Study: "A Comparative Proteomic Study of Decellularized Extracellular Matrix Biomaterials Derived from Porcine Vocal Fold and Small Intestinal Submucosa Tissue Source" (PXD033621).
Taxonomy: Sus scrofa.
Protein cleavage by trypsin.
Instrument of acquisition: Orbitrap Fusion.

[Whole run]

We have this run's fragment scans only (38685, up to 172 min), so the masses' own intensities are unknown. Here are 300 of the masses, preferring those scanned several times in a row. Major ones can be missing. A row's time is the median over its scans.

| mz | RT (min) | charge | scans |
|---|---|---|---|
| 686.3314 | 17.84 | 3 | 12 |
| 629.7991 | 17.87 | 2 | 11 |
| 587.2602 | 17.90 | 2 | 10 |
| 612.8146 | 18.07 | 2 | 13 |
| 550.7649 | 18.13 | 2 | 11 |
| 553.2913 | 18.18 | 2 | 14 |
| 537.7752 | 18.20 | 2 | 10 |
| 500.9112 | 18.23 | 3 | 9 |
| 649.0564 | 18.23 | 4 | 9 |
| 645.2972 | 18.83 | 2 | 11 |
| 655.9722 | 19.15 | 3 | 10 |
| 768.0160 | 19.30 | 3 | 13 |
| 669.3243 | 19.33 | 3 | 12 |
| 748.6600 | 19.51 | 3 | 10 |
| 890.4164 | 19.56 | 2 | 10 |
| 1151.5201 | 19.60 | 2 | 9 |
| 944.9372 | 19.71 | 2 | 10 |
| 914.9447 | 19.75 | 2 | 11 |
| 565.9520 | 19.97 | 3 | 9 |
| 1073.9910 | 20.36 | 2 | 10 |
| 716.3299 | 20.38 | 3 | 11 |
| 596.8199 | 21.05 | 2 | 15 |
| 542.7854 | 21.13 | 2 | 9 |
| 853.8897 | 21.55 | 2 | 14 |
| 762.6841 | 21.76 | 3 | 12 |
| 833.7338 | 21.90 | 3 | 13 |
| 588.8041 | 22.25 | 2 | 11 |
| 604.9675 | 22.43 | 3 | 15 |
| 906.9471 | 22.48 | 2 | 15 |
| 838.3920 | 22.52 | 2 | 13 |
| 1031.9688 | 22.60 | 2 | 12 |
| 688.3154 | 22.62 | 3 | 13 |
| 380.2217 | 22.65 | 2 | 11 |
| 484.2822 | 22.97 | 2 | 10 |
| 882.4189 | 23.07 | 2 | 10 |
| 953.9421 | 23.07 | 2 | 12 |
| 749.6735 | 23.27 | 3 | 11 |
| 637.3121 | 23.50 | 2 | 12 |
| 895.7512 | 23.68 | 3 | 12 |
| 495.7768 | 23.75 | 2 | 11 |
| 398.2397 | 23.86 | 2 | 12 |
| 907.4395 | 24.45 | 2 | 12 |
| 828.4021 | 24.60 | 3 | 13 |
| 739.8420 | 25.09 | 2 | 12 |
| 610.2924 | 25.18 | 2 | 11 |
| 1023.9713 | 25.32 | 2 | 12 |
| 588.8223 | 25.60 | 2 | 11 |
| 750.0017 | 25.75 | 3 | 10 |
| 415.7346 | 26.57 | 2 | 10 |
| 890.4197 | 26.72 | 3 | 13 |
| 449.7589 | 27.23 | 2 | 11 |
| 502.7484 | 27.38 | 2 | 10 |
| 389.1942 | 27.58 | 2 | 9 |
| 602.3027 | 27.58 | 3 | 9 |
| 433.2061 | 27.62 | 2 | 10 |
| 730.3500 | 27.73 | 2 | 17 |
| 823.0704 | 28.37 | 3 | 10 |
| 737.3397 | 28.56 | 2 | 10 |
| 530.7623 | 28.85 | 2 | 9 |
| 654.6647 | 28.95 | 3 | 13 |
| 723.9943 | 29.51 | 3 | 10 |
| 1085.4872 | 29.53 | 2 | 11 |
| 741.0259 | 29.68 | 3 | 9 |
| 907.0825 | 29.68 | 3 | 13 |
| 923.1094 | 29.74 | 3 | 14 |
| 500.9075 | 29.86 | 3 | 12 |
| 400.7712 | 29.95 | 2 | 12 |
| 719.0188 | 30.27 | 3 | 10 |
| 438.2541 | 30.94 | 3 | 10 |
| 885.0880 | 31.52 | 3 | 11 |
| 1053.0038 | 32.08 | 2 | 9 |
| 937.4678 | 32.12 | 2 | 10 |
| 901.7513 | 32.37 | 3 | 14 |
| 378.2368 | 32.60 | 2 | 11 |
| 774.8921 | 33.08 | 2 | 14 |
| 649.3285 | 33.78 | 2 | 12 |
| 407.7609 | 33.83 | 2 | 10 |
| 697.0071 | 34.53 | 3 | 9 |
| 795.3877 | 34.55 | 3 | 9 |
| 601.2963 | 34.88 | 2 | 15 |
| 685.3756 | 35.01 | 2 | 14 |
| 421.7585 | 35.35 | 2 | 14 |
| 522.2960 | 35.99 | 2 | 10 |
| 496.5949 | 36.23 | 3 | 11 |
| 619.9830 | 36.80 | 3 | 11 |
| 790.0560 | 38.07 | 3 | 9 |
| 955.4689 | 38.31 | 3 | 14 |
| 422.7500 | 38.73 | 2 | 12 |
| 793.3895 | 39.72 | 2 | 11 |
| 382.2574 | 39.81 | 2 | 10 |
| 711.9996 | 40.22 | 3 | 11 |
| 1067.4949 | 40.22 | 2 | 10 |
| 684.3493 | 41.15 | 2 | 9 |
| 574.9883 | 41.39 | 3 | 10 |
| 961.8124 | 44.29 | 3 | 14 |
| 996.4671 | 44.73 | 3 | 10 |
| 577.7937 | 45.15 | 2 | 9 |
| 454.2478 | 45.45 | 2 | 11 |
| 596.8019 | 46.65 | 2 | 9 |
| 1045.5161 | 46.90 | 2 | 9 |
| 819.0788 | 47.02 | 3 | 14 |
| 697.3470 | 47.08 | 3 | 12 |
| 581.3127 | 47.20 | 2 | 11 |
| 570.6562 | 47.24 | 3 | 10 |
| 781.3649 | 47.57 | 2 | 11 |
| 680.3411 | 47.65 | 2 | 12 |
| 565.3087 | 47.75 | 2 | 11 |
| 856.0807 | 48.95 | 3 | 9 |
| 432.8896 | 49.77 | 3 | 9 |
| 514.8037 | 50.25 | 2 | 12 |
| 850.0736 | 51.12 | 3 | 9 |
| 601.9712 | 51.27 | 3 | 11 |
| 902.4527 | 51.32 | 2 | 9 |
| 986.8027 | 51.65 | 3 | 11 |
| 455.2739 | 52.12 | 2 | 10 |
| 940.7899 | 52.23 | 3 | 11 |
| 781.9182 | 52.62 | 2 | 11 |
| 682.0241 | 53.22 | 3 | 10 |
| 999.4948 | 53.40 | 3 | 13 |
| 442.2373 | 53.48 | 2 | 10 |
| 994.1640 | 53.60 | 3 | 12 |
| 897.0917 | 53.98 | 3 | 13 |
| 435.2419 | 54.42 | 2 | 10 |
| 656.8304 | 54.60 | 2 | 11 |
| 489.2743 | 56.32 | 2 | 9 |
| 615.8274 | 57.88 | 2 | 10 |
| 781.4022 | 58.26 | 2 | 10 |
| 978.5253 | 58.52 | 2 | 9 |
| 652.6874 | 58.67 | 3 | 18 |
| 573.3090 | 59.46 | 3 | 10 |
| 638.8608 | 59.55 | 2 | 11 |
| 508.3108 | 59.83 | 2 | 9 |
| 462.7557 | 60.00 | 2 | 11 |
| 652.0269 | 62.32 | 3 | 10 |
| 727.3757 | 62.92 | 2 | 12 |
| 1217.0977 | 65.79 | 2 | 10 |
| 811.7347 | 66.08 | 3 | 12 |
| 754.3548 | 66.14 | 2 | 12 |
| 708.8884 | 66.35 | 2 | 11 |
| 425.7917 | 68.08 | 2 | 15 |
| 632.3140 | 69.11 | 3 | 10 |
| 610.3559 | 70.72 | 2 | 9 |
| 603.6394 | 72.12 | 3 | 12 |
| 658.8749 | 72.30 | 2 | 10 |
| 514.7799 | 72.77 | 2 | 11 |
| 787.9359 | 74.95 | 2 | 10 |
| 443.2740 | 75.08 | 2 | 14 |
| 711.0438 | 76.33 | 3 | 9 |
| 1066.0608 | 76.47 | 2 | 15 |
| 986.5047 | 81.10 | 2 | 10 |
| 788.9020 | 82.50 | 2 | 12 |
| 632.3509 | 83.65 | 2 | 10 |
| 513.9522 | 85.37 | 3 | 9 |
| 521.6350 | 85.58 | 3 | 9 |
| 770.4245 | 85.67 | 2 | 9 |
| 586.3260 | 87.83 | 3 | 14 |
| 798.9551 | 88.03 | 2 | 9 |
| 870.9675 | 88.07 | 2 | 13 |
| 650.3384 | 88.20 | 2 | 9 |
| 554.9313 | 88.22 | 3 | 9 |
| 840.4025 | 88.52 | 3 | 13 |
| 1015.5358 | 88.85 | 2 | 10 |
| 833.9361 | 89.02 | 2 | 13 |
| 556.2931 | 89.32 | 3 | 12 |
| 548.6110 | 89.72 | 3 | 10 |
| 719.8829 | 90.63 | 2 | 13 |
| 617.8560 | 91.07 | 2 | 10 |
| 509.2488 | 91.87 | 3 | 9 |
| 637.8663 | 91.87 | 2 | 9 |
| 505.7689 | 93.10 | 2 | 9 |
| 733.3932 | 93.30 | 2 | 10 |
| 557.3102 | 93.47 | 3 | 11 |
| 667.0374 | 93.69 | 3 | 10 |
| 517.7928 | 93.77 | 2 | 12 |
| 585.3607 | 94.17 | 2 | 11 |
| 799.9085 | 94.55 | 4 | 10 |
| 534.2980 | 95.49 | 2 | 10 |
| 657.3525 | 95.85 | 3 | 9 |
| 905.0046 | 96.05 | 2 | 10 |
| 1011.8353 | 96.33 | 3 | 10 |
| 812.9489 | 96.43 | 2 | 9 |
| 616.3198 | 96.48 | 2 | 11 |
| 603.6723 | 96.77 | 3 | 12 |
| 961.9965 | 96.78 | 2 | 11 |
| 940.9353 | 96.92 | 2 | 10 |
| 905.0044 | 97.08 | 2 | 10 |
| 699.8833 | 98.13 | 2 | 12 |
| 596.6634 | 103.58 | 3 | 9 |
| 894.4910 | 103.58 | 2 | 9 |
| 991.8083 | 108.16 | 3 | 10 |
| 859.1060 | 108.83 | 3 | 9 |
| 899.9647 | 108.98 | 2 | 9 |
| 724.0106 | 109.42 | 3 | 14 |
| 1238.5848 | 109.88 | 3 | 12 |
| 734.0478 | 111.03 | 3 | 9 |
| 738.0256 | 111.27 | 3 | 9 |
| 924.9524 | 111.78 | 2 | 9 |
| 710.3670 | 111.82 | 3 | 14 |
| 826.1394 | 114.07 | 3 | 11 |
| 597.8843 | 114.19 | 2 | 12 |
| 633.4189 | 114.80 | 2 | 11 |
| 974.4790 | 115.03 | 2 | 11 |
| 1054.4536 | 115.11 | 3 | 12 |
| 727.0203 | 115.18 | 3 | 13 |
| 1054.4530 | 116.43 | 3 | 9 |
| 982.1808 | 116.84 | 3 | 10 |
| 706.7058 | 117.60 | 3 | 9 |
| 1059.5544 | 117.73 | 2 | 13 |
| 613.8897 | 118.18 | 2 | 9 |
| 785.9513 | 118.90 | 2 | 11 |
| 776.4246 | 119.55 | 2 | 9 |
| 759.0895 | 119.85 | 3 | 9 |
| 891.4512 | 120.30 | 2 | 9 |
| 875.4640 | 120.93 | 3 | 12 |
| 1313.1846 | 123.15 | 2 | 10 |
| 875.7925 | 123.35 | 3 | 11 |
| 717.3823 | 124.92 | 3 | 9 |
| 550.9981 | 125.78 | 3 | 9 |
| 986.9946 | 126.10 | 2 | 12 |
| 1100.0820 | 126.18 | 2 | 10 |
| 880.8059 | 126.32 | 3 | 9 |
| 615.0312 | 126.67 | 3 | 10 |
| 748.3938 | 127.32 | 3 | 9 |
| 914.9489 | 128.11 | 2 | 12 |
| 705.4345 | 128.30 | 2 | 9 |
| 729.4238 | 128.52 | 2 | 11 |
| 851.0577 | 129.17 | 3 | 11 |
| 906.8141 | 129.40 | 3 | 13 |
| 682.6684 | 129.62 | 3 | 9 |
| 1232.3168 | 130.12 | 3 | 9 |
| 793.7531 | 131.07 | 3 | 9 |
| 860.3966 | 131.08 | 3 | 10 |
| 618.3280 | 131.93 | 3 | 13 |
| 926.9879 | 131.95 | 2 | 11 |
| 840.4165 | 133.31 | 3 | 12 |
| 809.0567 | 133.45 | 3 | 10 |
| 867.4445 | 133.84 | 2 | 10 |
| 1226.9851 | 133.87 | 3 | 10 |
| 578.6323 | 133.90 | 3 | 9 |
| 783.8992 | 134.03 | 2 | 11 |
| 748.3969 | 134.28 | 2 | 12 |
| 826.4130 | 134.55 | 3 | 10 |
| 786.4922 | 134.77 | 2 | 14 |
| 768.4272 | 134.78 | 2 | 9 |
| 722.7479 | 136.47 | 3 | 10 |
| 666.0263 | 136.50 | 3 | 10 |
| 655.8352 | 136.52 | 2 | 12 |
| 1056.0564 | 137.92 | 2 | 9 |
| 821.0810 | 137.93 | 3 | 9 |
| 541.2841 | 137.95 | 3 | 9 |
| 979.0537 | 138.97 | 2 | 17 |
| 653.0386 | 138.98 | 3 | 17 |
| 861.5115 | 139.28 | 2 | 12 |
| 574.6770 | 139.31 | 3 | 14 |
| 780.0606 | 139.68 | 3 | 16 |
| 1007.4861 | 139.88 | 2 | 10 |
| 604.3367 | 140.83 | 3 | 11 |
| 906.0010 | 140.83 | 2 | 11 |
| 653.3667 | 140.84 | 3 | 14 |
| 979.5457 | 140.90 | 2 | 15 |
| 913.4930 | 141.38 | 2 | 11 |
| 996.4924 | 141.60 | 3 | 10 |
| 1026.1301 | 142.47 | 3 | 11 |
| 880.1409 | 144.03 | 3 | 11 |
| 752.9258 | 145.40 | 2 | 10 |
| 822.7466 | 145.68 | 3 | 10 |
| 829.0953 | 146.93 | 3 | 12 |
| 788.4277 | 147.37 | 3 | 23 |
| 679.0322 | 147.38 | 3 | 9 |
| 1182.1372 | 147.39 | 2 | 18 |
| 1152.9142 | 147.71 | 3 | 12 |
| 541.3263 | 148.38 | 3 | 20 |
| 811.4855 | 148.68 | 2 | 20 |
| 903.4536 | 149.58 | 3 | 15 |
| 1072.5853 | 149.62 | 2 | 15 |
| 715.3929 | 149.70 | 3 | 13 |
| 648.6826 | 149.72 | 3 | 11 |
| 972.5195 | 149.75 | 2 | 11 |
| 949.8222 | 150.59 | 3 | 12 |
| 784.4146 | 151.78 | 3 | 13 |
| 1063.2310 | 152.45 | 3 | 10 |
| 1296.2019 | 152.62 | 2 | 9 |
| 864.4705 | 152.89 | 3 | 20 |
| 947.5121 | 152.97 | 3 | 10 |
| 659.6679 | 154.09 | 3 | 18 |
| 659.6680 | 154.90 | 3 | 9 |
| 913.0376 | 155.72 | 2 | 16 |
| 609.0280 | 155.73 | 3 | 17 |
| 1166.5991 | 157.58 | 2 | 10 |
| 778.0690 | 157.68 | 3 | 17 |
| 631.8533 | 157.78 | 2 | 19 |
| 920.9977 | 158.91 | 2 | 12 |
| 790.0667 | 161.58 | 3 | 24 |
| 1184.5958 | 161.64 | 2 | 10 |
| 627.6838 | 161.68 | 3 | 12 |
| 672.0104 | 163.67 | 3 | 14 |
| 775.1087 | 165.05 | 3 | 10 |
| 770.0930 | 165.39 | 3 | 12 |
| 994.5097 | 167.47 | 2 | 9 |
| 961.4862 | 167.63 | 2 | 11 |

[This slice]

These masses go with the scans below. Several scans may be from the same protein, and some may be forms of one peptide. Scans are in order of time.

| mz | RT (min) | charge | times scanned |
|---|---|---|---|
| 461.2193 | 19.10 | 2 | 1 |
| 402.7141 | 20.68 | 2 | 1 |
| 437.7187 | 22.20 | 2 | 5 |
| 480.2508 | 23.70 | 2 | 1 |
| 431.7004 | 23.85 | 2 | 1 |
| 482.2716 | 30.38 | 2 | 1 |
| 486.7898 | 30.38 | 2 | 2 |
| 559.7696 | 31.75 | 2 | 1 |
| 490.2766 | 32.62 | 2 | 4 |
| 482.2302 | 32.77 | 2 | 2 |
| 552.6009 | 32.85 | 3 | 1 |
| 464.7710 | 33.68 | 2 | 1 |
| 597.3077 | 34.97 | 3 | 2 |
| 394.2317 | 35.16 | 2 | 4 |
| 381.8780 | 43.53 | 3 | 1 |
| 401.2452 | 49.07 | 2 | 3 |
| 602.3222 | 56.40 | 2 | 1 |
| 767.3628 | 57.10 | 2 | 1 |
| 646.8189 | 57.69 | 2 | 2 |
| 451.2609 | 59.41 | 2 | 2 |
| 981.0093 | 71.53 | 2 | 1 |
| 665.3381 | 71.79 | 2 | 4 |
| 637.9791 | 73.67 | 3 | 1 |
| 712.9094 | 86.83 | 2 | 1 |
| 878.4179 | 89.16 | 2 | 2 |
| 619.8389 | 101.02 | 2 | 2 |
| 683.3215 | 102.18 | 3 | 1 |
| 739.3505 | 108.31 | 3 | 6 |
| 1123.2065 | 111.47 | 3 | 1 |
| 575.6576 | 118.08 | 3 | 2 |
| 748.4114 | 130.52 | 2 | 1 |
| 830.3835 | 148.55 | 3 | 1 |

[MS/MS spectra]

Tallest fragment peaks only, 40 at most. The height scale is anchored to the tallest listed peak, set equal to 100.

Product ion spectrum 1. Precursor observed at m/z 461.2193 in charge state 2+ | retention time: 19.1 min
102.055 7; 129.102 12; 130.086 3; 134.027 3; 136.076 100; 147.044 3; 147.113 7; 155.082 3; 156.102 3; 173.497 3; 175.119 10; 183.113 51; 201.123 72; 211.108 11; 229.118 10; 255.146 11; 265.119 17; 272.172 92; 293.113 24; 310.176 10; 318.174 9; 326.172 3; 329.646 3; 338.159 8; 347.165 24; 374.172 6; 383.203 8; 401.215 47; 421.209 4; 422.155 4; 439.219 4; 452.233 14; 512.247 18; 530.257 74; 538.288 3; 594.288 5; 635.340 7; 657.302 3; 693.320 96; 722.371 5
Peak annotations:
mz,ion
175.119,y_1
272.172,y_2
401.215,y_3
530.257,y_4
693.320,y_5
347.165,y_5++
229.118,b_2
255.146,y_2-NH3
383.203,y_3-H2O
512.247,y_4-H2O
338.159,y_5-H2O++
211.108,b_2-H2O
374.172,b_3-H2O
102.055,a_1
201.123,a_2
265.119,internal YE-CO
293.113,internal YE
422.155,internal YEE
136.076,imm. Y
Shortlist:
#1 EVYEEPR | confident, 99%

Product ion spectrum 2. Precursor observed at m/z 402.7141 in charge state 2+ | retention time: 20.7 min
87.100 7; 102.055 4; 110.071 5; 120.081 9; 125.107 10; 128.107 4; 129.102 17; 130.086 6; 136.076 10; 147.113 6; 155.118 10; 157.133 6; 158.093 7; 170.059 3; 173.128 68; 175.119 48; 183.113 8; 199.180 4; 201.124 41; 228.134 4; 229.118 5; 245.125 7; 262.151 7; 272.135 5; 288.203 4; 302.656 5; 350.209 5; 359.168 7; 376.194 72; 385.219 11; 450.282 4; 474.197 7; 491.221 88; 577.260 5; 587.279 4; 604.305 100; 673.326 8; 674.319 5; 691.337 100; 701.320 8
Peak annotations:
mz,ion
175.119,y_1
262.151,y_2
376.194,y_3
491.221,y_4
604.305,y_5
302.656,y_5++
691.337,y_6
201.124,b_2
158.093,y_1-NH3
245.125,y_2-NH3
359.168,y_3-NH3
474.197,y_4-NH3
587.279,y_5-NH3
673.326,y_6-H2O
183.113,b_2-H2O
173.128,a_2
229.118,internal ID
Shortlist:
#1 LSIDNSR | confident, 99%

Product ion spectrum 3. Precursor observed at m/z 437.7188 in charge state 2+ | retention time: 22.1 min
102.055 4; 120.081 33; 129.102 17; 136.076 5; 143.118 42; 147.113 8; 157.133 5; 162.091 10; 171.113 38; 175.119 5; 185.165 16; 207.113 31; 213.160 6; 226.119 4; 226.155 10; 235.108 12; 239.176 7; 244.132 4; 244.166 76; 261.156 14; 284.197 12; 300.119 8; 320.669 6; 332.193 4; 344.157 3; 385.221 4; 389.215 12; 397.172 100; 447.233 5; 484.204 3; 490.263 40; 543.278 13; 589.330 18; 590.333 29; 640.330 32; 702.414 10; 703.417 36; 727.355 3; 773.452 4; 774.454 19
Peak annotations:
mz,ion
147.113,y_1
244.166,y_2
543.278,y_5
640.330,y_6
320.669,y_6++
235.108,b_2
129.102,y_1-H2O
226.155,y_2-H2O
207.113,a_2
300.119,internal PSD
397.172,internal PPSD
120.081,imm. F
Shortlist:
#1 FSPPSDPK | confident, 99%
Likely interfering peptide: VALVTGANK (2+, m/z 436.76): b_2 171.113, y_2 261.156, b_3 284.197, y_3 332.193, y_4 389.215, y_5 490.263, y_6 589.330, y_7 702.414, y_8 773.452

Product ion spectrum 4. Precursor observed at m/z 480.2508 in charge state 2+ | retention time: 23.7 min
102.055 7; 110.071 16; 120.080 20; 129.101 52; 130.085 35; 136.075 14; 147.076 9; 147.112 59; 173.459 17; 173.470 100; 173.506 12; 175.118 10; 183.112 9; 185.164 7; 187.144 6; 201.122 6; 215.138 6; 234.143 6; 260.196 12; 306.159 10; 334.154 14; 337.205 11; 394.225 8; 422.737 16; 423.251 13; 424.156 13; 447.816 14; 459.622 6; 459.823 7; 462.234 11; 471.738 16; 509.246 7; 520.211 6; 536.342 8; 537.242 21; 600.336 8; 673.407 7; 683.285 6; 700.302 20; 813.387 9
Peak annotations:
mz,ion
147.112,y_1
260.196,y_2
536.342,y_4
673.407,y_5
337.205,y_5++
394.225,y_6++
422.737,y_7++
424.156,b_4
537.242,b_5
700.302,b_6
813.387,b_7
129.101,y_1-H2O
130.085,y_1-NH3
520.211,b_5-NH3
683.285,b_6-NH3
509.246,a_5
471.738,p-NH3++
110.071,imm. H
136.075,imm. Y
Shortlist:
#1 DGNHLYLK | confident, 99%

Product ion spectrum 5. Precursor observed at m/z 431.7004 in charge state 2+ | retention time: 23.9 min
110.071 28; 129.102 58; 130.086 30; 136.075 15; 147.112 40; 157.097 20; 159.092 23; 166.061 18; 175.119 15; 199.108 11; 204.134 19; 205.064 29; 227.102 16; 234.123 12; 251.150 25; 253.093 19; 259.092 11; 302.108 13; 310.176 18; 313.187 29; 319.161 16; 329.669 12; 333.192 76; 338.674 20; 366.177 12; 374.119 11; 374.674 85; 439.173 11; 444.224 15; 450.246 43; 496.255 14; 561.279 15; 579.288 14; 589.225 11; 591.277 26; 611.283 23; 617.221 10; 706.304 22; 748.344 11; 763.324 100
Peak annotations:
mz,ion
147.112,y_1
333.192,y_2
591.277,y_4
706.304,y_5
763.324,y_6
157.097,b_2
130.086,y_1-NH3
444.224,y_3-H2O
129.102,a_2
259.092,internal EE
374.119,internal DEE
159.092,imm. W
Shortlist:
#1 VGDEEWK | confident, 99%

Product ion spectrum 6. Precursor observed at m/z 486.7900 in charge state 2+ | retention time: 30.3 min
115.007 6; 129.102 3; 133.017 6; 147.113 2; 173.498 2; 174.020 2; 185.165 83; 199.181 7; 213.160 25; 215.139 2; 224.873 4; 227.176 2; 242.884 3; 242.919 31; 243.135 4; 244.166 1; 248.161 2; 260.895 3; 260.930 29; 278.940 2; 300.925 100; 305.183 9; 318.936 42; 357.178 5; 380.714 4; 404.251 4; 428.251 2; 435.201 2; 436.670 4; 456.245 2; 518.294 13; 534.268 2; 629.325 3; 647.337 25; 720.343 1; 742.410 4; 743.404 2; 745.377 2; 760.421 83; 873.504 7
Peak annotations:
mz,ion
147.113,y_1
248.161,y_2
305.183,y_3
404.251,y_4
518.294,y_5
647.337,y_6
760.421,y_7
380.714,y_7++
873.504,y_8
213.160,b_2
129.102,y_1-H2O
629.325,y_6-H2O
742.410,y_7-H2O
428.251,y_8-H2O++
185.165,a_2
199.181,internal II-CO
215.139,internal IE-CO
227.176,internal II
243.135,internal IE
357.178,internal IEN
456.245,internal IENV
Shortlist:
#1 VIIENVGTK | confident, 99%

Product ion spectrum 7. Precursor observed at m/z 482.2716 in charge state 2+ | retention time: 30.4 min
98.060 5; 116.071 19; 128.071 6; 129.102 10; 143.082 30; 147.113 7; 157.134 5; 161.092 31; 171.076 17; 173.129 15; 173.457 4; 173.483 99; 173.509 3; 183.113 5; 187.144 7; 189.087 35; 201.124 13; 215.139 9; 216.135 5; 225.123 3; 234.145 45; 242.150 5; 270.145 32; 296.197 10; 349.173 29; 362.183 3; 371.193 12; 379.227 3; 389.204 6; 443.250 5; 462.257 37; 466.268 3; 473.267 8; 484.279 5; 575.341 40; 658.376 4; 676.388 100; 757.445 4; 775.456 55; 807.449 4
Peak annotations:
mz,ion
147.113,y_1
234.145,y_2
349.173,y_3
462.257,y_4
575.341,y_5
676.388,y_6
775.456,y_7
189.087,b_2
389.204,b_4
129.102,y_1-H2O
216.135,y_2-H2O
658.376,y_6-H2O
757.445,y_7-H2O
379.227,y_7-H2O++
171.076,b_2-H2O
270.145,b_3-H2O
371.193,b_4-H2O
484.279,b_5-H2O
161.092,a_2
473.267,p-H2O++
173.129,internal TV-CO
183.113,internal TV-H2O
187.144,internal TI-CO
201.124,internal TV
215.139,internal TI
443.250,internal TIID
Shortlist:
#1 STVTIIDSK | confident, 99%

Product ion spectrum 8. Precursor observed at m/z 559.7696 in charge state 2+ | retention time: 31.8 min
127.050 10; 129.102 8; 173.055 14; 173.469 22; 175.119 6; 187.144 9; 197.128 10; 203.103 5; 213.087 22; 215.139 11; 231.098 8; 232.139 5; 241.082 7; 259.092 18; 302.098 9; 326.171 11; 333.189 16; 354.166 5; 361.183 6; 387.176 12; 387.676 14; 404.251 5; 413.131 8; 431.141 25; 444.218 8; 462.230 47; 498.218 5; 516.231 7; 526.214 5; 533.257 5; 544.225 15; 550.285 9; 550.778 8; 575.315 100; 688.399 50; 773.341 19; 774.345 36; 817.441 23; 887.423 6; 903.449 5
Peak annotations:
mz,ion
175.119,y_1
232.139,y_2
333.189,y_3
462.230,y_4
575.315,y_5
688.399,y_6
817.441,y_7
173.055,b_2
302.098,b_3
431.141,b_4
544.225,b_5
444.218,y_4-H2O
413.131,b_4-H2O
526.214,b_5-H2O
516.231,a_5
203.103,internal ET-CO
213.087,internal ET-H2O
231.098,internal ET
241.082,internal EE-H2O
259.092,internal EE
Shortlist:
#1 GDEEIIETGR | confident, 99%

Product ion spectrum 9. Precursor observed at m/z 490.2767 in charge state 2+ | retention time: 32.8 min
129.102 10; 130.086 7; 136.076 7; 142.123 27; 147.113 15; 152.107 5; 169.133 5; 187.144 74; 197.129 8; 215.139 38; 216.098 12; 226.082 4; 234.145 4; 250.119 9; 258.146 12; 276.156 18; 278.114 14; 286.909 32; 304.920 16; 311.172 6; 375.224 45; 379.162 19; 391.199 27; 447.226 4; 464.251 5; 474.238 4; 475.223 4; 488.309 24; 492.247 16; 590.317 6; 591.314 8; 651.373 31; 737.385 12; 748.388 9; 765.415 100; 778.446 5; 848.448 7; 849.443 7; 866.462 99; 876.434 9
Peak annotations:
mz,ion
147.113,y_1
276.156,y_2
375.224,y_3
488.309,y_4
651.373,y_5
765.415,y_6
866.462,y_7
215.139,b_2
492.247,b_4
129.102,y_1-H2O
130.086,y_1-NH3
258.146,y_2-H2O
748.388,y_6-NH3
848.448,y_7-H2O
849.443,y_7-NH3
197.129,b_2-H2O
311.172,b_3-H2O
474.238,b_4-H2O
475.223,b_4-NH3
187.144,a_2
464.251,a_4
216.098,internal TN
250.119,internal NY-CO
278.114,internal NY
379.162,internal TNY
391.199,internal NYI
136.076,imm. Y
Shortlist:
#1 ITNYIVEK | probable, 90%
#2 ITNYVIEK | unlikely, 10%
More than one peptide fits the precursor and some of the fragments.

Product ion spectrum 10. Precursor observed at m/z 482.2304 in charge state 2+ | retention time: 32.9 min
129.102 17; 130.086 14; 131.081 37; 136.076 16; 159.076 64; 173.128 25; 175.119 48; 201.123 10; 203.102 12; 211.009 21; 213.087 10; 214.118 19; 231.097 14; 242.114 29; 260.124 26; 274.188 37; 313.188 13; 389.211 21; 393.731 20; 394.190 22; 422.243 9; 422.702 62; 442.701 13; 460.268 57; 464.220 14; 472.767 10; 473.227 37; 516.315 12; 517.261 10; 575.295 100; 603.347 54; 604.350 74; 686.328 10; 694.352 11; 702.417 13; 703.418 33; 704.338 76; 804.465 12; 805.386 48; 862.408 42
Peak annotations:
mz,ion
175.119,y_1
274.188,y_2
460.268,y_3
575.295,y_4
704.338,y_5
805.386,y_6
862.408,y_7
159.076,b_2
260.124,b_3
686.328,y_5-H2O
394.190,y_6-H2O++
422.702,y_7-H2O++
242.114,b_3-H2O
131.081,a_2
473.227,p-H2O++
203.102,internal TE-CO
213.087,internal TE-H2O
231.097,internal TE
Shortlist:
#1 TGTEDWVR | confident, 99%

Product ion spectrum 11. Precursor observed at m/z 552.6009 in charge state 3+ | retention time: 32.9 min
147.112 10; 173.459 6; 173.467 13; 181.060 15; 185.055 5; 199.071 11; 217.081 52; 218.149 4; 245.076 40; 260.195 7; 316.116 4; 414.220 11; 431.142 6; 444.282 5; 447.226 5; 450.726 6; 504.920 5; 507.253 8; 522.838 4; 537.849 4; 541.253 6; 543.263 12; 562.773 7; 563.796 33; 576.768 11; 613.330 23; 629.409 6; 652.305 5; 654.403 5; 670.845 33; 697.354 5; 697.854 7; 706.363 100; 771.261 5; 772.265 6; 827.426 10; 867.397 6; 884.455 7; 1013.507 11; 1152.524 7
Peak annotations:
mz,ion
147.112,y_1
260.195,y_2
654.403,y_5
884.455,y_7
1013.507,y_8
507.253,y_8++
563.796,y_9++
613.330,y_10++
670.845,y_11++
706.363,y_12++
245.076,b_2
316.116,b_3
431.142,b_4
697.354,y_12-H2O++
697.854,y_12-NH3++
217.081,a_2
Shortlist:
#1 DEADVLEDDRTHIK | confident, 99%

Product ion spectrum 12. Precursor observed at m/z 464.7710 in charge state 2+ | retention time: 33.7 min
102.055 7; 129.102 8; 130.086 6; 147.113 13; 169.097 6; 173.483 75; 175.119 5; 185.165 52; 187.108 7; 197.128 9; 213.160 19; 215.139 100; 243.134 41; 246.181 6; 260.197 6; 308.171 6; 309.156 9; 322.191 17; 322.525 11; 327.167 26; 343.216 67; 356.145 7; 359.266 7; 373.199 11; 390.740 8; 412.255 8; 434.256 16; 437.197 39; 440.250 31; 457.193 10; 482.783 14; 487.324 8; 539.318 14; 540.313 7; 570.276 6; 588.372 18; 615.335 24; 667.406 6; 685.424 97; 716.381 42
Peak annotations:
mz,ion
147.113,y_1
260.197,y_2
615.335,y_5
308.171,y_5++
716.381,y_6
213.160,b_2
129.102,y_1-H2O
130.086,y_1-NH3
185.165,a_2
356.145,internal PEE
457.193,internal TPEE
102.055,imm. E
Shortlist:
#1 VITPEEIK | confident, 99%
Likely interfering peptide: LEPTQIVK (2+, m/z 464.28): b_2 243.134, y_2 246.181, y_3 359.266, y_4 487.324, y_5 588.372, y_6 685.424

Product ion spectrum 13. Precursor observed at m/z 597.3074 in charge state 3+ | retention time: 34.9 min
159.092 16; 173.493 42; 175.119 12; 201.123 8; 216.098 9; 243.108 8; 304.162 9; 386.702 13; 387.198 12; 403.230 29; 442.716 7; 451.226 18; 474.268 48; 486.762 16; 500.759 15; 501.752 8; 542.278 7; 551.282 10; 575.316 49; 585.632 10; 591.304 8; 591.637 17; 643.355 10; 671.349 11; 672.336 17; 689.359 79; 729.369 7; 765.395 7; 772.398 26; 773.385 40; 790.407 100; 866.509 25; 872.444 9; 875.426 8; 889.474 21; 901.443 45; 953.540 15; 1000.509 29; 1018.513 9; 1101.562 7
Peak annotations:
mz,ion
175.119,y_1
304.162,y_2
403.230,y_3
474.268,y_4
575.316,y_5
689.359,y_6
790.407,y_7
889.474,y_8
1018.513,y_9
643.355,b_5
772.398,b_6
386.702,b_6++
901.443,b_7
451.226,b_7++
1000.509,b_8
500.759,b_8++
1101.562,b_9
551.282,b_9++
671.349,y_6-H2O
672.336,y_6-NH3
773.385,y_7-NH3
387.198,y_7-NH3++
872.444,y_8-NH3
442.716,b_7-NH3++
542.278,b_9-H2O++
591.304,p-H2O+++
591.637,p-NH3+++
201.123,internal VT
216.098,internal TN
159.092,imm. W
Shortlist:
#1 KKAEWEEVTNTAVER | confident, 99%

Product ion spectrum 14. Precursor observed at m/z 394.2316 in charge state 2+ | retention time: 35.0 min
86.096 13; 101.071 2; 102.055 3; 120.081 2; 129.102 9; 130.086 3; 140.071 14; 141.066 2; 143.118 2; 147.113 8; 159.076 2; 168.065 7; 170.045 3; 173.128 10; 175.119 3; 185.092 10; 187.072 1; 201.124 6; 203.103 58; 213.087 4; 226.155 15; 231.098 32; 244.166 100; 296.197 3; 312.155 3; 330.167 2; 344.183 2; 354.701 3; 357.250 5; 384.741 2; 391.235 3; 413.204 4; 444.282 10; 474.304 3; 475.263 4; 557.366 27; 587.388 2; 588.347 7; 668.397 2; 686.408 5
Peak annotations:
mz,ion
147.113,y_1
244.166,y_2
357.250,y_3
444.282,y_4
557.366,y_5
686.408,y_6
231.098,b_2
344.183,b_3
129.102,y_1-H2O
130.086,y_1-NH3
226.155,y_2-H2O
668.397,y_6-H2O
213.087,b_2-H2O
413.204,b_4-H2O
203.103,a_2
173.128,internal LS-CO
201.124,internal LS
312.155,internal ELS-H2O
330.167,internal ELS
86.096,imm. L/I
102.055,imm. E
Shortlist:
#1 TELSIPK | confident, 99%

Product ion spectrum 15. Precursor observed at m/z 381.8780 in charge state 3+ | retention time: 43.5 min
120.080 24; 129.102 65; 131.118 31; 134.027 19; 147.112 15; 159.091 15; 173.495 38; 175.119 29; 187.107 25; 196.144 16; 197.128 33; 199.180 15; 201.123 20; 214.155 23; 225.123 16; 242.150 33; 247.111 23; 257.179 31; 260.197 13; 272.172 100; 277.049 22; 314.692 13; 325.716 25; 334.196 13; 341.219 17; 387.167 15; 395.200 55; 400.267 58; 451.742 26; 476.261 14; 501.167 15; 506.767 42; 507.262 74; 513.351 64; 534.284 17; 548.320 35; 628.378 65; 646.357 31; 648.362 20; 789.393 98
Peak annotations:
mz,ion
175.119,y_1
272.172,y_2
400.267,y_3
513.351,y_4
257.179,y_4++
628.378,y_5
314.692,y_5++
789.393,y_6
395.200,y_6++
451.742,y_7++
242.150,b_2
506.767,y_8-H2O++
507.262,y_8-NH3++
225.123,b_2-NH3
214.155,a_2
277.049,internal C(cm)D
Shortlist:
#1 LQIC(cm)DIKPR | confident, 99%

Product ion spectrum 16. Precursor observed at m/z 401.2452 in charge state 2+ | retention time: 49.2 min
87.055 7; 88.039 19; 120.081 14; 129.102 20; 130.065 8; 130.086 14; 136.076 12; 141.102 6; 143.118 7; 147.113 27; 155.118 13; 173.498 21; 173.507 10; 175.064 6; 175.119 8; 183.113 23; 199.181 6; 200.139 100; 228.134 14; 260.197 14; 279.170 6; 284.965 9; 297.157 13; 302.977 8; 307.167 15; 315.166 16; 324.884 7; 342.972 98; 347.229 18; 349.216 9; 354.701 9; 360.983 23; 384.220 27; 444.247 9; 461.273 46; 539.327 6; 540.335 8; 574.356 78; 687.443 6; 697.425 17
Peak annotations:
mz,ion
147.113,y_1
260.197,y_2
347.229,y_3
461.273,y_4
574.356,y_5
687.443,y_6
228.134,b_2
129.102,y_1-H2O
130.086,y_1-NH3
444.247,y_4-NH3
279.170,y_5-NH3++
87.055,a_1
200.139,a_2
297.157,internal LNS-H2O
315.166,internal LNS
Shortlist:
#1 NLLNSLK | possible, 50%
#2 NILNSLK | possible, 50%
Leucine and isoleucine cannot be told apart here.

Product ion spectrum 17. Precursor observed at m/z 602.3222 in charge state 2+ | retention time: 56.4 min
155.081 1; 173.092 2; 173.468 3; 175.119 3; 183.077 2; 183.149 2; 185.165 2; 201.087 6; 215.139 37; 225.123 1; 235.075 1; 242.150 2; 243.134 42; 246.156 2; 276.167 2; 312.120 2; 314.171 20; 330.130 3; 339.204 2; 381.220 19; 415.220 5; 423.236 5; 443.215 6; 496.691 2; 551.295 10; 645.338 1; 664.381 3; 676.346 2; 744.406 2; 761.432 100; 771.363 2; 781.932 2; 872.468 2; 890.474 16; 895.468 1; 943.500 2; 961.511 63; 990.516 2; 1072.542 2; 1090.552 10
Peak annotations:
mz,ion
175.119,y_1
276.167,y_2
423.236,y_3
551.295,y_4
664.381,y_5
761.432,y_6
381.220,y_6++
890.474,y_7
961.511,y_8
1090.552,y_9
243.134,b_2
314.171,b_3
443.215,b_4
744.406,y_6-NH3
872.468,y_7-H2O
943.500,y_8-H2O
1072.542,y_9-H2O
225.123,b_2-H2O
215.139,a_2
415.220,a_4
173.092,internal EA-CO
183.077,internal EA-H2O
201.087,internal EA
242.150,internal IQ
312.120,internal EAE-H2O
330.130,internal EAE
339.204,internal PIQ
Shortlist:
#1 IEAEPIQFTR | confident, 99%

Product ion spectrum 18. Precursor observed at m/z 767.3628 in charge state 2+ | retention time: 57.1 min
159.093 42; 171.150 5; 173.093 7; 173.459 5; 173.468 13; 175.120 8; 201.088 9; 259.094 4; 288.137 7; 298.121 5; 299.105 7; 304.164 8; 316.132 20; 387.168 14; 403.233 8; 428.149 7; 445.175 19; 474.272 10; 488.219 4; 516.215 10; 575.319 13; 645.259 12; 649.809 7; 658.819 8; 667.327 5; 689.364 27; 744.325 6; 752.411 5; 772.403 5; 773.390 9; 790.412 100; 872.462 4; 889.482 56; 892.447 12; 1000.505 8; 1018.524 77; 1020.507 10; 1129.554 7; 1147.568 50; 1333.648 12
Compared with scan 13, the neutral mass is about 256.19 Da lighter. Recurring here: scan 13's y_2, y_3, y_4, y_5, y_6, y_7, y_8 and y_9. Shifted by that mass: scan 13's b_5 to 387.168 (b_3 here), b_6 to 516.215 (b_4 here), b_7 to 645.259 (b_5 here), b_8 to 744.325 (b_6 here).
Peak annotations:
mz,ion
175.120,y_1
304.164,y_2
403.233,y_3
474.272,y_4
575.319,y_5
689.364,y_6
790.412,y_7
889.482,y_8
1018.524,y_9
1147.568,y_10
1333.648,y_11
667.327,y_11++
201.088,b_2
387.168,b_3
516.215,b_4
645.259,b_5
744.325,b_6
772.403,y_7-H2O
773.390,y_7-NH3
872.462,y_8-NH3
1000.505,y_9-H2O
1129.554,y_10-H2O
658.819,y_11-NH3++
173.093,a_2
488.219,a_4
259.094,internal EE
288.137,internal EW-CO
298.121,internal EW-H2O
316.132,internal EW
445.175,internal EWE
159.093,imm. W
Shortlist:
#1 AEWEEVTNTAVER | confident, 99%

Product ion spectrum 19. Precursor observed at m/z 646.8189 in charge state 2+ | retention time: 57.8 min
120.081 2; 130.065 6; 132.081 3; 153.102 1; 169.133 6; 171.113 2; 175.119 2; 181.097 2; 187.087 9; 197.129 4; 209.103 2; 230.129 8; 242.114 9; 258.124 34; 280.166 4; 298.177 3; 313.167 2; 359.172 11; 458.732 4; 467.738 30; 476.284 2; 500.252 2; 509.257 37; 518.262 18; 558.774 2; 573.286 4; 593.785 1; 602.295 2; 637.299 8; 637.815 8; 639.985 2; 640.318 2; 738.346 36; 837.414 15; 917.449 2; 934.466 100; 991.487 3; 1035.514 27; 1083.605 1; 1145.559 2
Peak annotations:
mz,ion
175.119,y_1
476.284,y_4
637.299,y_5
738.346,y_6
837.414,y_7
934.466,y_8
467.738,y_8++
1035.514,y_9
518.262,y_9++
258.124,b_2
359.172,b_3
917.449,y_8-NH3
458.732,y_8-H2O++
509.257,y_9-H2O++
602.295,y_10-H2O++
230.129,a_2
637.815,p-H2O++
169.133,internal PV-CO
197.129,internal PV
280.166,internal TPV-H2O
298.177,internal TPV
Shortlist:
#1 AWTPVTC(cm)TVTR | confident, 99%

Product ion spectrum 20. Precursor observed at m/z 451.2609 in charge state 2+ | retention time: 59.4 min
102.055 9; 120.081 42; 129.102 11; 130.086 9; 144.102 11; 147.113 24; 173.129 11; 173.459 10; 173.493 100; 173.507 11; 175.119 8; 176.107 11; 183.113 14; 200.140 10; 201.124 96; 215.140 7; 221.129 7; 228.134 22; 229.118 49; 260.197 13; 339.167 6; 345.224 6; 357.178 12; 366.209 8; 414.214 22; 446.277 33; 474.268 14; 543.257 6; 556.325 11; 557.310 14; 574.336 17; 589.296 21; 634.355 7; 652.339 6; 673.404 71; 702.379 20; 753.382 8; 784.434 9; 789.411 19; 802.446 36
Peak annotations:
mz,ion
147.113,y_1
260.197,y_2
446.277,y_3
574.336,y_4
673.404,y_5
802.446,y_6
229.118,b_2
129.102,y_1-H2O
130.086,y_1-NH3
556.325,y_4-H2O
557.310,y_4-NH3
784.434,y_6-H2O
201.124,a_2
200.140,internal VQ-CO
228.134,internal VQ
339.167,internal EVQ-H2O
357.178,internal EVQ
414.214,internal VQW
543.257,internal EVQW
102.055,imm. E
Shortlist:
#1 VEVQWLK | confident, 99%

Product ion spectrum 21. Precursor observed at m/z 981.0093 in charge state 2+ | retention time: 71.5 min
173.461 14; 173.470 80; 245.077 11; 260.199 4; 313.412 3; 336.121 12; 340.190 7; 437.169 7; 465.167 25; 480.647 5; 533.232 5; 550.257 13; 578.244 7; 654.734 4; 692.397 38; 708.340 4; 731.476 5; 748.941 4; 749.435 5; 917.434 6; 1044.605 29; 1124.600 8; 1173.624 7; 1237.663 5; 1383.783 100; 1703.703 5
Peak annotations:
mz,ion
260.199,y_2
731.476,y_6
1044.605,y_9
1383.783,y_12
692.397,y_12++
748.941,y_13++
336.121,b_3
465.167,b_4
578.244,b_5
917.434,b_8
437.169,a_4
550.257,a_5
245.077,internal DE
340.190,internal EIP
Shortlist:
#1 GYDEIPLEPTDKTEILK | probable, 90%

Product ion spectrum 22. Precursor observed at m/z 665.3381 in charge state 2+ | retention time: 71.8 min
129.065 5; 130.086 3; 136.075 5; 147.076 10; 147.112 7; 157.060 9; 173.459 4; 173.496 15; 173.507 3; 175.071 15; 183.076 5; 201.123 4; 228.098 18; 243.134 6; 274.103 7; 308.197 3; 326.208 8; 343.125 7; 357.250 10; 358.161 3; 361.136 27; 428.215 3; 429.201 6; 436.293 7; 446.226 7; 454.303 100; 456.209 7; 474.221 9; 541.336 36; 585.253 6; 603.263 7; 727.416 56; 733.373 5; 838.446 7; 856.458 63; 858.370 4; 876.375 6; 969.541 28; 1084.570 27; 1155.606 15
Peak annotations:
mz,ion
147.112,y_1
357.250,y_3
454.303,y_4
541.336,y_5
727.416,y_6
856.458,y_7
969.541,y_8
1084.570,y_9
1155.606,y_10
175.071,b_2
361.136,b_4
474.221,b_5
603.263,b_6
876.375,b_8
130.086,y_1-NH3
436.293,y_4-H2O
838.446,y_7-H2O
157.060,b_2-H2O
228.098,b_3-H2O
343.125,b_4-H2O
456.209,b_5-H2O
585.253,b_6-H2O
858.370,b_8-H2O
147.076,a_2
446.226,a_5
243.134,internal LE
274.103,internal SAD
308.197,internal PPL
358.161,internal DLE
429.201,internal ADLE
Shortlist:
#1 SSADLEWSPPLK | confident, 99%

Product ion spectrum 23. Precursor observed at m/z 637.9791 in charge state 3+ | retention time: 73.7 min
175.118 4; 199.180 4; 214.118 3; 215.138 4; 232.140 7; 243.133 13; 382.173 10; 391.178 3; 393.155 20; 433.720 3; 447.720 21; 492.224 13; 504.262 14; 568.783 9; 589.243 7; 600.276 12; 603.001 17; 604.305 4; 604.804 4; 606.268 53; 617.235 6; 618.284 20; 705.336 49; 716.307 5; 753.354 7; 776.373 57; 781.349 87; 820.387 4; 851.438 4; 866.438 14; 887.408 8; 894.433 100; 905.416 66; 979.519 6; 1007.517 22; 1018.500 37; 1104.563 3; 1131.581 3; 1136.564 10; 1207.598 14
Peak annotations:
mz,ion
175.118,y_1
232.140,y_2
393.155,y_3
492.224,y_4
606.268,y_5
705.336,y_6
776.373,y_7
905.416,y_8
1018.500,y_9
1131.581,y_10
618.284,b_6
781.349,b_7
391.178,b_7++
894.433,b_8
447.720,b_8++
1007.517,b_9
504.262,b_9++
1136.564,b_10
568.783,b_10++
1207.598,b_11
604.305,b_11++
589.243,y_5-NH3
887.408,y_8-H2O
600.276,b_6-H2O
382.173,b_7-H2O++
753.354,a_7
866.438,a_8
979.519,a_9
214.118,internal VN
215.138,internal IE-CO
243.133,internal IE
604.804,b_11++ 13C
Shortlist:
#1 RSDTGTYIIEAVNVC(cm)GR | confident, 99%

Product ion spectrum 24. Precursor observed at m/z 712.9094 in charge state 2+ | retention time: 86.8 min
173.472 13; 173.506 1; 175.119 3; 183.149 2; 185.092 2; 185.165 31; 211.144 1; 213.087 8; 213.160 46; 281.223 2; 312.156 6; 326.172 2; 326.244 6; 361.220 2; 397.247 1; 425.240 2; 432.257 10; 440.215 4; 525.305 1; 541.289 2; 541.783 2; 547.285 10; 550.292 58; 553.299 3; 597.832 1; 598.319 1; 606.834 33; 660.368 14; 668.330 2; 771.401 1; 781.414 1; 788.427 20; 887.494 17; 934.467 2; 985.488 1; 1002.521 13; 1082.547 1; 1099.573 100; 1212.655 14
Peak annotations:
mz,ion
175.119,y_1
361.220,y_3
432.257,y_4
547.285,y_5
660.368,y_6
788.427,y_7
887.494,y_8
1002.521,y_9
1099.573,y_10
550.292,y_10++
1212.655,y_11
606.834,y_11++
213.160,b_2
326.244,b_3
771.401,y_7-NH3
985.488,y_9-NH3
1082.547,y_10-NH3
541.289,y_10-H2O++
541.783,y_10-NH3++
597.832,y_11-H2O++
598.319,y_11-NH3++
185.165,a_2
183.149,internal LP-CO
185.092,internal PD-CO
211.144,internal LP
213.087,internal PD
312.156,internal PDV
326.172,internal LPD
425.240,internal VLPD
440.215,internal PDVQ
553.299,internal PDVQL
668.330,internal PDVQLD
Shortlist:
#1 IVLPDVQLDASVR | confident, 99%

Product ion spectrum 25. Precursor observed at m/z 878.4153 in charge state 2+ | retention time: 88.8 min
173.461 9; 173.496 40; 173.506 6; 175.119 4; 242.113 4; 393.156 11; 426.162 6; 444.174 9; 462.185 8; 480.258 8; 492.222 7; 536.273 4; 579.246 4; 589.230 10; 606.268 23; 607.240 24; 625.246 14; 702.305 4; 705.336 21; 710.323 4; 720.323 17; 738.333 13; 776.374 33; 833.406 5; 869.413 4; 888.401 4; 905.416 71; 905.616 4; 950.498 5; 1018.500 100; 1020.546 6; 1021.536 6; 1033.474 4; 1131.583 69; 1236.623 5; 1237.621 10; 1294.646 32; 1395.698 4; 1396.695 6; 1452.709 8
Relative to scan 23, the neutral mass is about 156.10 Da lighter. Shared peaks include scan 23's y_3, y_4, y_5, y_6, y_7, y_8, y_9 and y_10. Shifted by that mass: that scan's b_6 to 462.185 (b_5 here), b_7 to 625.246 (b_6 here), b_8 to 738.333 (b_7 here).
Peak annotations:
mz,ion
175.119,y_1
393.156,y_3
492.222,y_4
606.268,y_5
705.336,y_6
776.374,y_7
905.416,y_8
1018.500,y_9
1131.583,y_10
1294.646,y_11
1395.698,y_12
1452.709,y_13
462.185,b_5
625.246,b_6
738.333,b_7
444.174,b_5-H2O
607.240,b_6-H2O
720.323,b_7-H2O
833.406,b_8-H2O
1033.474,b_10-H2O
869.413,p-H2O++
1396.695,y_12 13C
Shortlist:
#1 SDTGTYIIEAVNVC(cm)GR | confident, 99%

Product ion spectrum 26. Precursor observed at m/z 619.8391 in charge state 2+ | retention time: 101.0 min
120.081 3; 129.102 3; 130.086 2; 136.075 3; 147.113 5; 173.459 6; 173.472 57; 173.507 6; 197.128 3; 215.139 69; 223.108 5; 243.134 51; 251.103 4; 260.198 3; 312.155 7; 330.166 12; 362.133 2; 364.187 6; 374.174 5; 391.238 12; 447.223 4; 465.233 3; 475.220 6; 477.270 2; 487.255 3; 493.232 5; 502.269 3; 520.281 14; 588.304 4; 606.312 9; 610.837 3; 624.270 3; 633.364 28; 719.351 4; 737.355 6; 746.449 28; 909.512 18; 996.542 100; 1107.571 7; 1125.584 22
Peak annotations:
mz,ion
147.113,y_1
260.198,y_2
391.238,y_3
520.281,y_4
633.364,y_5
746.449,y_6
909.512,y_7
996.542,y_8
1125.584,y_9
243.134,b_2
330.166,b_3
493.232,b_4
606.312,b_5
129.102,y_1-H2O
130.086,y_1-NH3
502.269,y_4-H2O
1107.571,y_9-H2O
312.155,b_3-H2O
475.220,b_4-H2O
588.304,b_5-H2O
215.139,a_2
465.233,a_4
610.837,p-H2O++
223.108,internal SY-CO
251.103,internal SY
364.187,internal SYI
374.174,internal IEM
477.270,internal SYII
136.075,imm. Y
Shortlist:
#1 IESYIIEMLK | confident, 99%

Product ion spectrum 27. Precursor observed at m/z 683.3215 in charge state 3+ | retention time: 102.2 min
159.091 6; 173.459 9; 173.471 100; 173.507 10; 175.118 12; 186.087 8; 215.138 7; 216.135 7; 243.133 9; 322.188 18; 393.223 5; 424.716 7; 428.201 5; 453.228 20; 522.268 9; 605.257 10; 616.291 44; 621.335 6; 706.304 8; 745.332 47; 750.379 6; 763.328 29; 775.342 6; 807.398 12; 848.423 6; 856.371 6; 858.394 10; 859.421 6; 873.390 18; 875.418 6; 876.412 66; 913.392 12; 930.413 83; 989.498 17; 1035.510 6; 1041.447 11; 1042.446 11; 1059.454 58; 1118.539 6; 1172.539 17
Peak annotations:
mz,ion
175.118,y_1
322.188,y_2
453.228,y_3
616.291,y_4
745.332,y_5
873.390,y_6
930.413,y_7
1059.454,y_8
1172.539,y_9
216.135,b_2
605.257,b_5
706.304,b_6
763.328,b_7
876.412,b_8
989.498,b_9
1118.539,b_10
856.371,y_6-NH3
913.392,y_7-NH3
1041.447,y_8-H2O
858.394,b_8-H2O
186.087,internal GQ
215.138,internal IT
243.133,internal LE
1042.446,y_8-H2O 13C
Shortlist:
#1 SKC(cm)DITGLLEGQEYMFR | confident, 99%

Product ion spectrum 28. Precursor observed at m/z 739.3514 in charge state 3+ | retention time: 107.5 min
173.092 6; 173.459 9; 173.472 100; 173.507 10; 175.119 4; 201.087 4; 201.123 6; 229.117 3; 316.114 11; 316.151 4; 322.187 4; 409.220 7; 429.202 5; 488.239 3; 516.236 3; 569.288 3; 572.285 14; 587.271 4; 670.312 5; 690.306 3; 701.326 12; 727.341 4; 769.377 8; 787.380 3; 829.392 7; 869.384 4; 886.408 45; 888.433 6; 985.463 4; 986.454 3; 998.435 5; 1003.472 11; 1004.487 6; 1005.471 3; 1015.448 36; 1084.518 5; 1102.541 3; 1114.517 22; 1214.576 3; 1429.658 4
Peak annotations:
mz,ion
175.119,y_1
322.187,y_2
409.220,y_3
572.285,y_4
701.326,y_5
829.392,y_6
886.408,y_7
1015.448,y_8
1114.517,y_9
1429.658,y_12
201.087,b_2
316.114,b_3
429.202,b_4
516.236,b_5
587.271,b_6
787.380,b_8
888.433,b_9
1003.472,b_10
1102.541,b_11
869.384,y_7-NH3
998.435,y_8-NH3
670.312,b_7-H2O
769.377,b_8-H2O
985.463,b_10-H2O
1084.518,b_11-H2O
173.092,a_2
488.239,a_5
201.123,internal LS
229.117,internal DL
316.151,internal DLS
Shortlist:
#1 AEDLSATVTDVVEGQEYSFR | confident, 99%

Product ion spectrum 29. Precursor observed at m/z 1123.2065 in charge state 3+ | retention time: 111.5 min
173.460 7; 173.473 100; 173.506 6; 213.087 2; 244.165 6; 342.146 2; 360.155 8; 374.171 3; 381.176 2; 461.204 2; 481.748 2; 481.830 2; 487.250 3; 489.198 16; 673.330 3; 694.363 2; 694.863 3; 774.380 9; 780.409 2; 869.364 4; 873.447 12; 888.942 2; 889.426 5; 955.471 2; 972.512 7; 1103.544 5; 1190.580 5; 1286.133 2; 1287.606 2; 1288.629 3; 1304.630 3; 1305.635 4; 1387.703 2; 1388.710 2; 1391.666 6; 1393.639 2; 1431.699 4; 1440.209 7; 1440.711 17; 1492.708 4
Peak annotations:
mz,ion
244.165,y_2
487.250,y_4
673.330,y_5
774.380,y_6
873.447,y_7
972.512,y_8
1190.580,y_10
1304.630,y_11
1391.666,y_12
1492.708,y_13
1440.209,y_26++
213.087,b_2
360.155,b_3
489.198,b_4
869.364,b_8
1287.606,y_11-NH3
1431.699,y_26-NH3++
342.146,b_3-H2O
461.204,a_4
374.171,internal PFE
381.176,internal PPDA
1440.711,y_26++ 13C
Shortlist:
#1 DPFEPPDAPDKPIVEEVTSNSMVVTWNEPK | confident, 99%

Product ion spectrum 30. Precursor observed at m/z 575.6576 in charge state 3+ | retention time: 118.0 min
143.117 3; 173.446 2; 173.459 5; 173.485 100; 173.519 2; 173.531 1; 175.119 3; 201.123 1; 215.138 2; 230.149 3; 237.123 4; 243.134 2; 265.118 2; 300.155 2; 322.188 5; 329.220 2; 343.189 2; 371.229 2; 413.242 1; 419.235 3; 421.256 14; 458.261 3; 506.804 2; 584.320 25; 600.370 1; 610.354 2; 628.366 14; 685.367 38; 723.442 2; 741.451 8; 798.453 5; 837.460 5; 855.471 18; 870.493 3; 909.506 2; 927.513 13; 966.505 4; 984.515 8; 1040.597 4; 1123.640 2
Peak annotations:
mz,ion
175.119,y_1
322.188,y_2
421.256,y_3
584.320,y_4
685.367,y_5
343.189,y_5++
798.453,y_6
855.471,y_7
984.515,y_8
230.149,b_2
329.220,b_3
458.261,b_4
628.366,b_6
741.451,b_7
371.229,b_7++
870.493,b_8
927.513,b_9
1040.597,b_10
837.460,y_7-H2O
419.235,y_7-H2O++
966.505,y_8-H2O
610.354,b_6-H2O
723.442,b_7-H2O
909.506,b_9-H2O
1123.640,b_11-H2O
600.370,a_6
215.138,internal LT
237.123,internal TY-CO
243.134,internal LE
265.118,internal TY
300.155,internal EGL
413.242,internal EGLL
Shortlist:
#1 TKVEGLLEGLTYVFR | confident, 99%

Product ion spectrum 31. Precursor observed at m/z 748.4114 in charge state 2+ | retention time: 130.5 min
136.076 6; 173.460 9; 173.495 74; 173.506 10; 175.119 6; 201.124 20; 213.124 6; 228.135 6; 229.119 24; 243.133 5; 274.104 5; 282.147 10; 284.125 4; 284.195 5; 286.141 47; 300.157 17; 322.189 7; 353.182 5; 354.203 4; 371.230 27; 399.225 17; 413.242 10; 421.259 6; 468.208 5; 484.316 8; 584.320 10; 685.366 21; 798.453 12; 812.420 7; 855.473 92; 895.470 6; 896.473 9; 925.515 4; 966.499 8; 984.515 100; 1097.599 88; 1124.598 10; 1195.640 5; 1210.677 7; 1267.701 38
Compared with scan 30, the neutral mass is about 229.14 Da lighter. Recurring here: scan 30's y_1, y_2, y_3, y_4, y_5, y_6, y_7 and y_8. Shifted by that mass: that scan's b_4 to 229.119 (b_2 here), b_6 to 399.225 (b_4 here).
Peak annotations:
mz,ion
175.119,y_1
322.189,y_2
421.259,y_3
584.320,y_4
685.366,y_5
798.453,y_6
855.473,y_7
984.515,y_8
1097.599,y_9
1210.677,y_10
1267.701,y_11
229.119,b_2
286.141,b_3
399.225,b_4
966.499,y_8-H2O
201.124,a_2
371.230,a_4
243.133,internal LE
282.147,internal EGL-H2O
284.195,internal GLL
300.157,internal EGL
413.242,internal EGLL
136.076,imm. Y
Shortlist:
#1 VEGLLEGLTYVFR | confident, 99%

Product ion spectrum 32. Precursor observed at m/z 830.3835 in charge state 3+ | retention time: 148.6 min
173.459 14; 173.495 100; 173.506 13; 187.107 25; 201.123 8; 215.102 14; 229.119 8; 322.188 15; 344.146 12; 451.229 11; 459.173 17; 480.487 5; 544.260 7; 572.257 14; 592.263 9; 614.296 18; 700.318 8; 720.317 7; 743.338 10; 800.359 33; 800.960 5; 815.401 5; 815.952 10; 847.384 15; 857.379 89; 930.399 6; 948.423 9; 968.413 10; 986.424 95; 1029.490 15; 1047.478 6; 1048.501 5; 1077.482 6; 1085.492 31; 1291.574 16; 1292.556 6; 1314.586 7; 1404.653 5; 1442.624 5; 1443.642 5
Peak annotations:
mz,ion
322.188,y_2
451.229,y_3
614.296,y_4
743.338,y_5
800.359,y_6
857.379,y_7
986.424,y_8
1085.492,y_9
215.102,b_2
344.146,b_3
459.173,b_4
572.257,b_5
700.318,b_6
847.384,b_7
1291.574,b_11
1404.653,b_12
968.413,y_8-H2O
1029.490,b_9-H2O
187.107,a_2
544.260,a_5
201.123,internal TV
229.119,internal VE
Shortlist:
#1 DVEDLQFTVEDLVEGGEYEFR | confident, 99%

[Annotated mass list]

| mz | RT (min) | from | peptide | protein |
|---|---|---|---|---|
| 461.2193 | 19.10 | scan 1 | EVYEEPR | Titin (A0A480SN35) |
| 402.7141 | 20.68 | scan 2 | LSIDNSR | Titin (A0A480SN35) |
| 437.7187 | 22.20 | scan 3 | FSPPSDPK | Titin (A0A480SN35) |
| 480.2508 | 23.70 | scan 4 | DGNHLYLK | Titin (A0A480SN35) |
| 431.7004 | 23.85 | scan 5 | VGDEEWK | Titin (A0A480SN35) |
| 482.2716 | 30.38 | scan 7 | STVTIIDSK | Titin (A0A480SN35) |
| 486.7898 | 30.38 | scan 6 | VIIENVGTK | Titin (A0A480SN35) |
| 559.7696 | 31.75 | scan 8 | GDEEIIETGR | Titin (A0A480SN35) |
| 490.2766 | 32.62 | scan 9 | ITNYIVEK | Titin (A0A480SN35) |
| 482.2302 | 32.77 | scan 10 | TGTEDWVR | Titin (A0A480SN35) |
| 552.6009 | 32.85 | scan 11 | DEADVLEDDRTHIK | Titin (A0A480SN35) |
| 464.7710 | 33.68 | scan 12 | VITPEEIK | Titin (A0A480SN35) |
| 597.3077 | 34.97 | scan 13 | KKAEWEEVTNTAVER | Titin (A0A480SN35) |
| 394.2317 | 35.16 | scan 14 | TELSIPK | Titin (A0A480SN35) |
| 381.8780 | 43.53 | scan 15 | LQIC(cm)DIKPR | Titin (A0A480SN35) |
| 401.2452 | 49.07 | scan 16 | NLLNSLK (I or L uncertain) | Titin (A0A480SN35) |
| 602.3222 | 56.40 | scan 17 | IEAEPIQFTR | Titin (A0A480SN35) |
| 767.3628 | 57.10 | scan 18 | AEWEEVTNTAVER | Titin (A0A480SN35) |
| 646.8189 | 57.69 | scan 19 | AWTPVTC(cm)TVTR | Titin (A0A480SN35) |
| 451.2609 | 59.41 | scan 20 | VEVQWLK | Titin (A0A480SN35) |
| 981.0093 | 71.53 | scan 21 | GYDEIPLEPTDKTEILK | Titin (A0A480SN35) |
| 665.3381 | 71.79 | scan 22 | SSADLEWSPPLK | Titin (A0A480SN35) |
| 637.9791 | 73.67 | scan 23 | RSDTGTYIIEAVNVC(cm)GR | Titin (A0A480SN35) |
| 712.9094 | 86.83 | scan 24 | IVLPDVQLDASVR | Titin (A0A480SN35) |
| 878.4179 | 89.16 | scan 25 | SDTGTYIIEAVNVC(cm)GR | Titin (A0A480SN35) |
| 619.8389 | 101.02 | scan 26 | IESYIIEMLK | Titin (A0A480SN35) |
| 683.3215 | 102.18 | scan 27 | SKC(cm)DITGLLEGQEYMFR | Titin (A0A480SN35) |
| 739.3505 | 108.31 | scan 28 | AEDLSATVTDVVEGQEYSFR | Titin (A0A480SN35) |
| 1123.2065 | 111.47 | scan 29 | DPFEPPDAPDKPIVEEVTSNSMVVTWNEPK | Titin (A0A480SN35) |
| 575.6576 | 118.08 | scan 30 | TKVEGLLEGLTYVFR | Titin (A0A480SN35) |
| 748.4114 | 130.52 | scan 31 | VEGLLEGLTYVFR | Titin (A0A480SN35) |
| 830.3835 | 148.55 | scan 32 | DVEDLQFTVEDLVEGGEYEFR | Titin (A0A480SN35) |

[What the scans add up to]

- Scans 1, 2, 3, 4, 5, 6, 7, 8, 9, 10, 11, 12, 13, 14, 15, 16, 17, 18, 19, 20, 21, 22, 23, 24, 25, 26, 27, 28, 29, 30, 31 and 32: 32 peptides of Titin (A0A480SN35). These scans cover residues 4296-4305, 4623-4629, 6116-6140, 7273-7282, 7715-7721, 7743-7751, 8020-8039, 8521-8546, 8790-8807, 8890-8897, 9494-9501, 9529-9535, 9673-9702, 9729-9750, 9762-9769, 9925-9933, 10027-10043, 10235-10241, 10317-10331, 10845-10865, 11210-11221, 11294-11306, 11437-11447, 11630-11643 and 11929-11935 of its 28113 residues.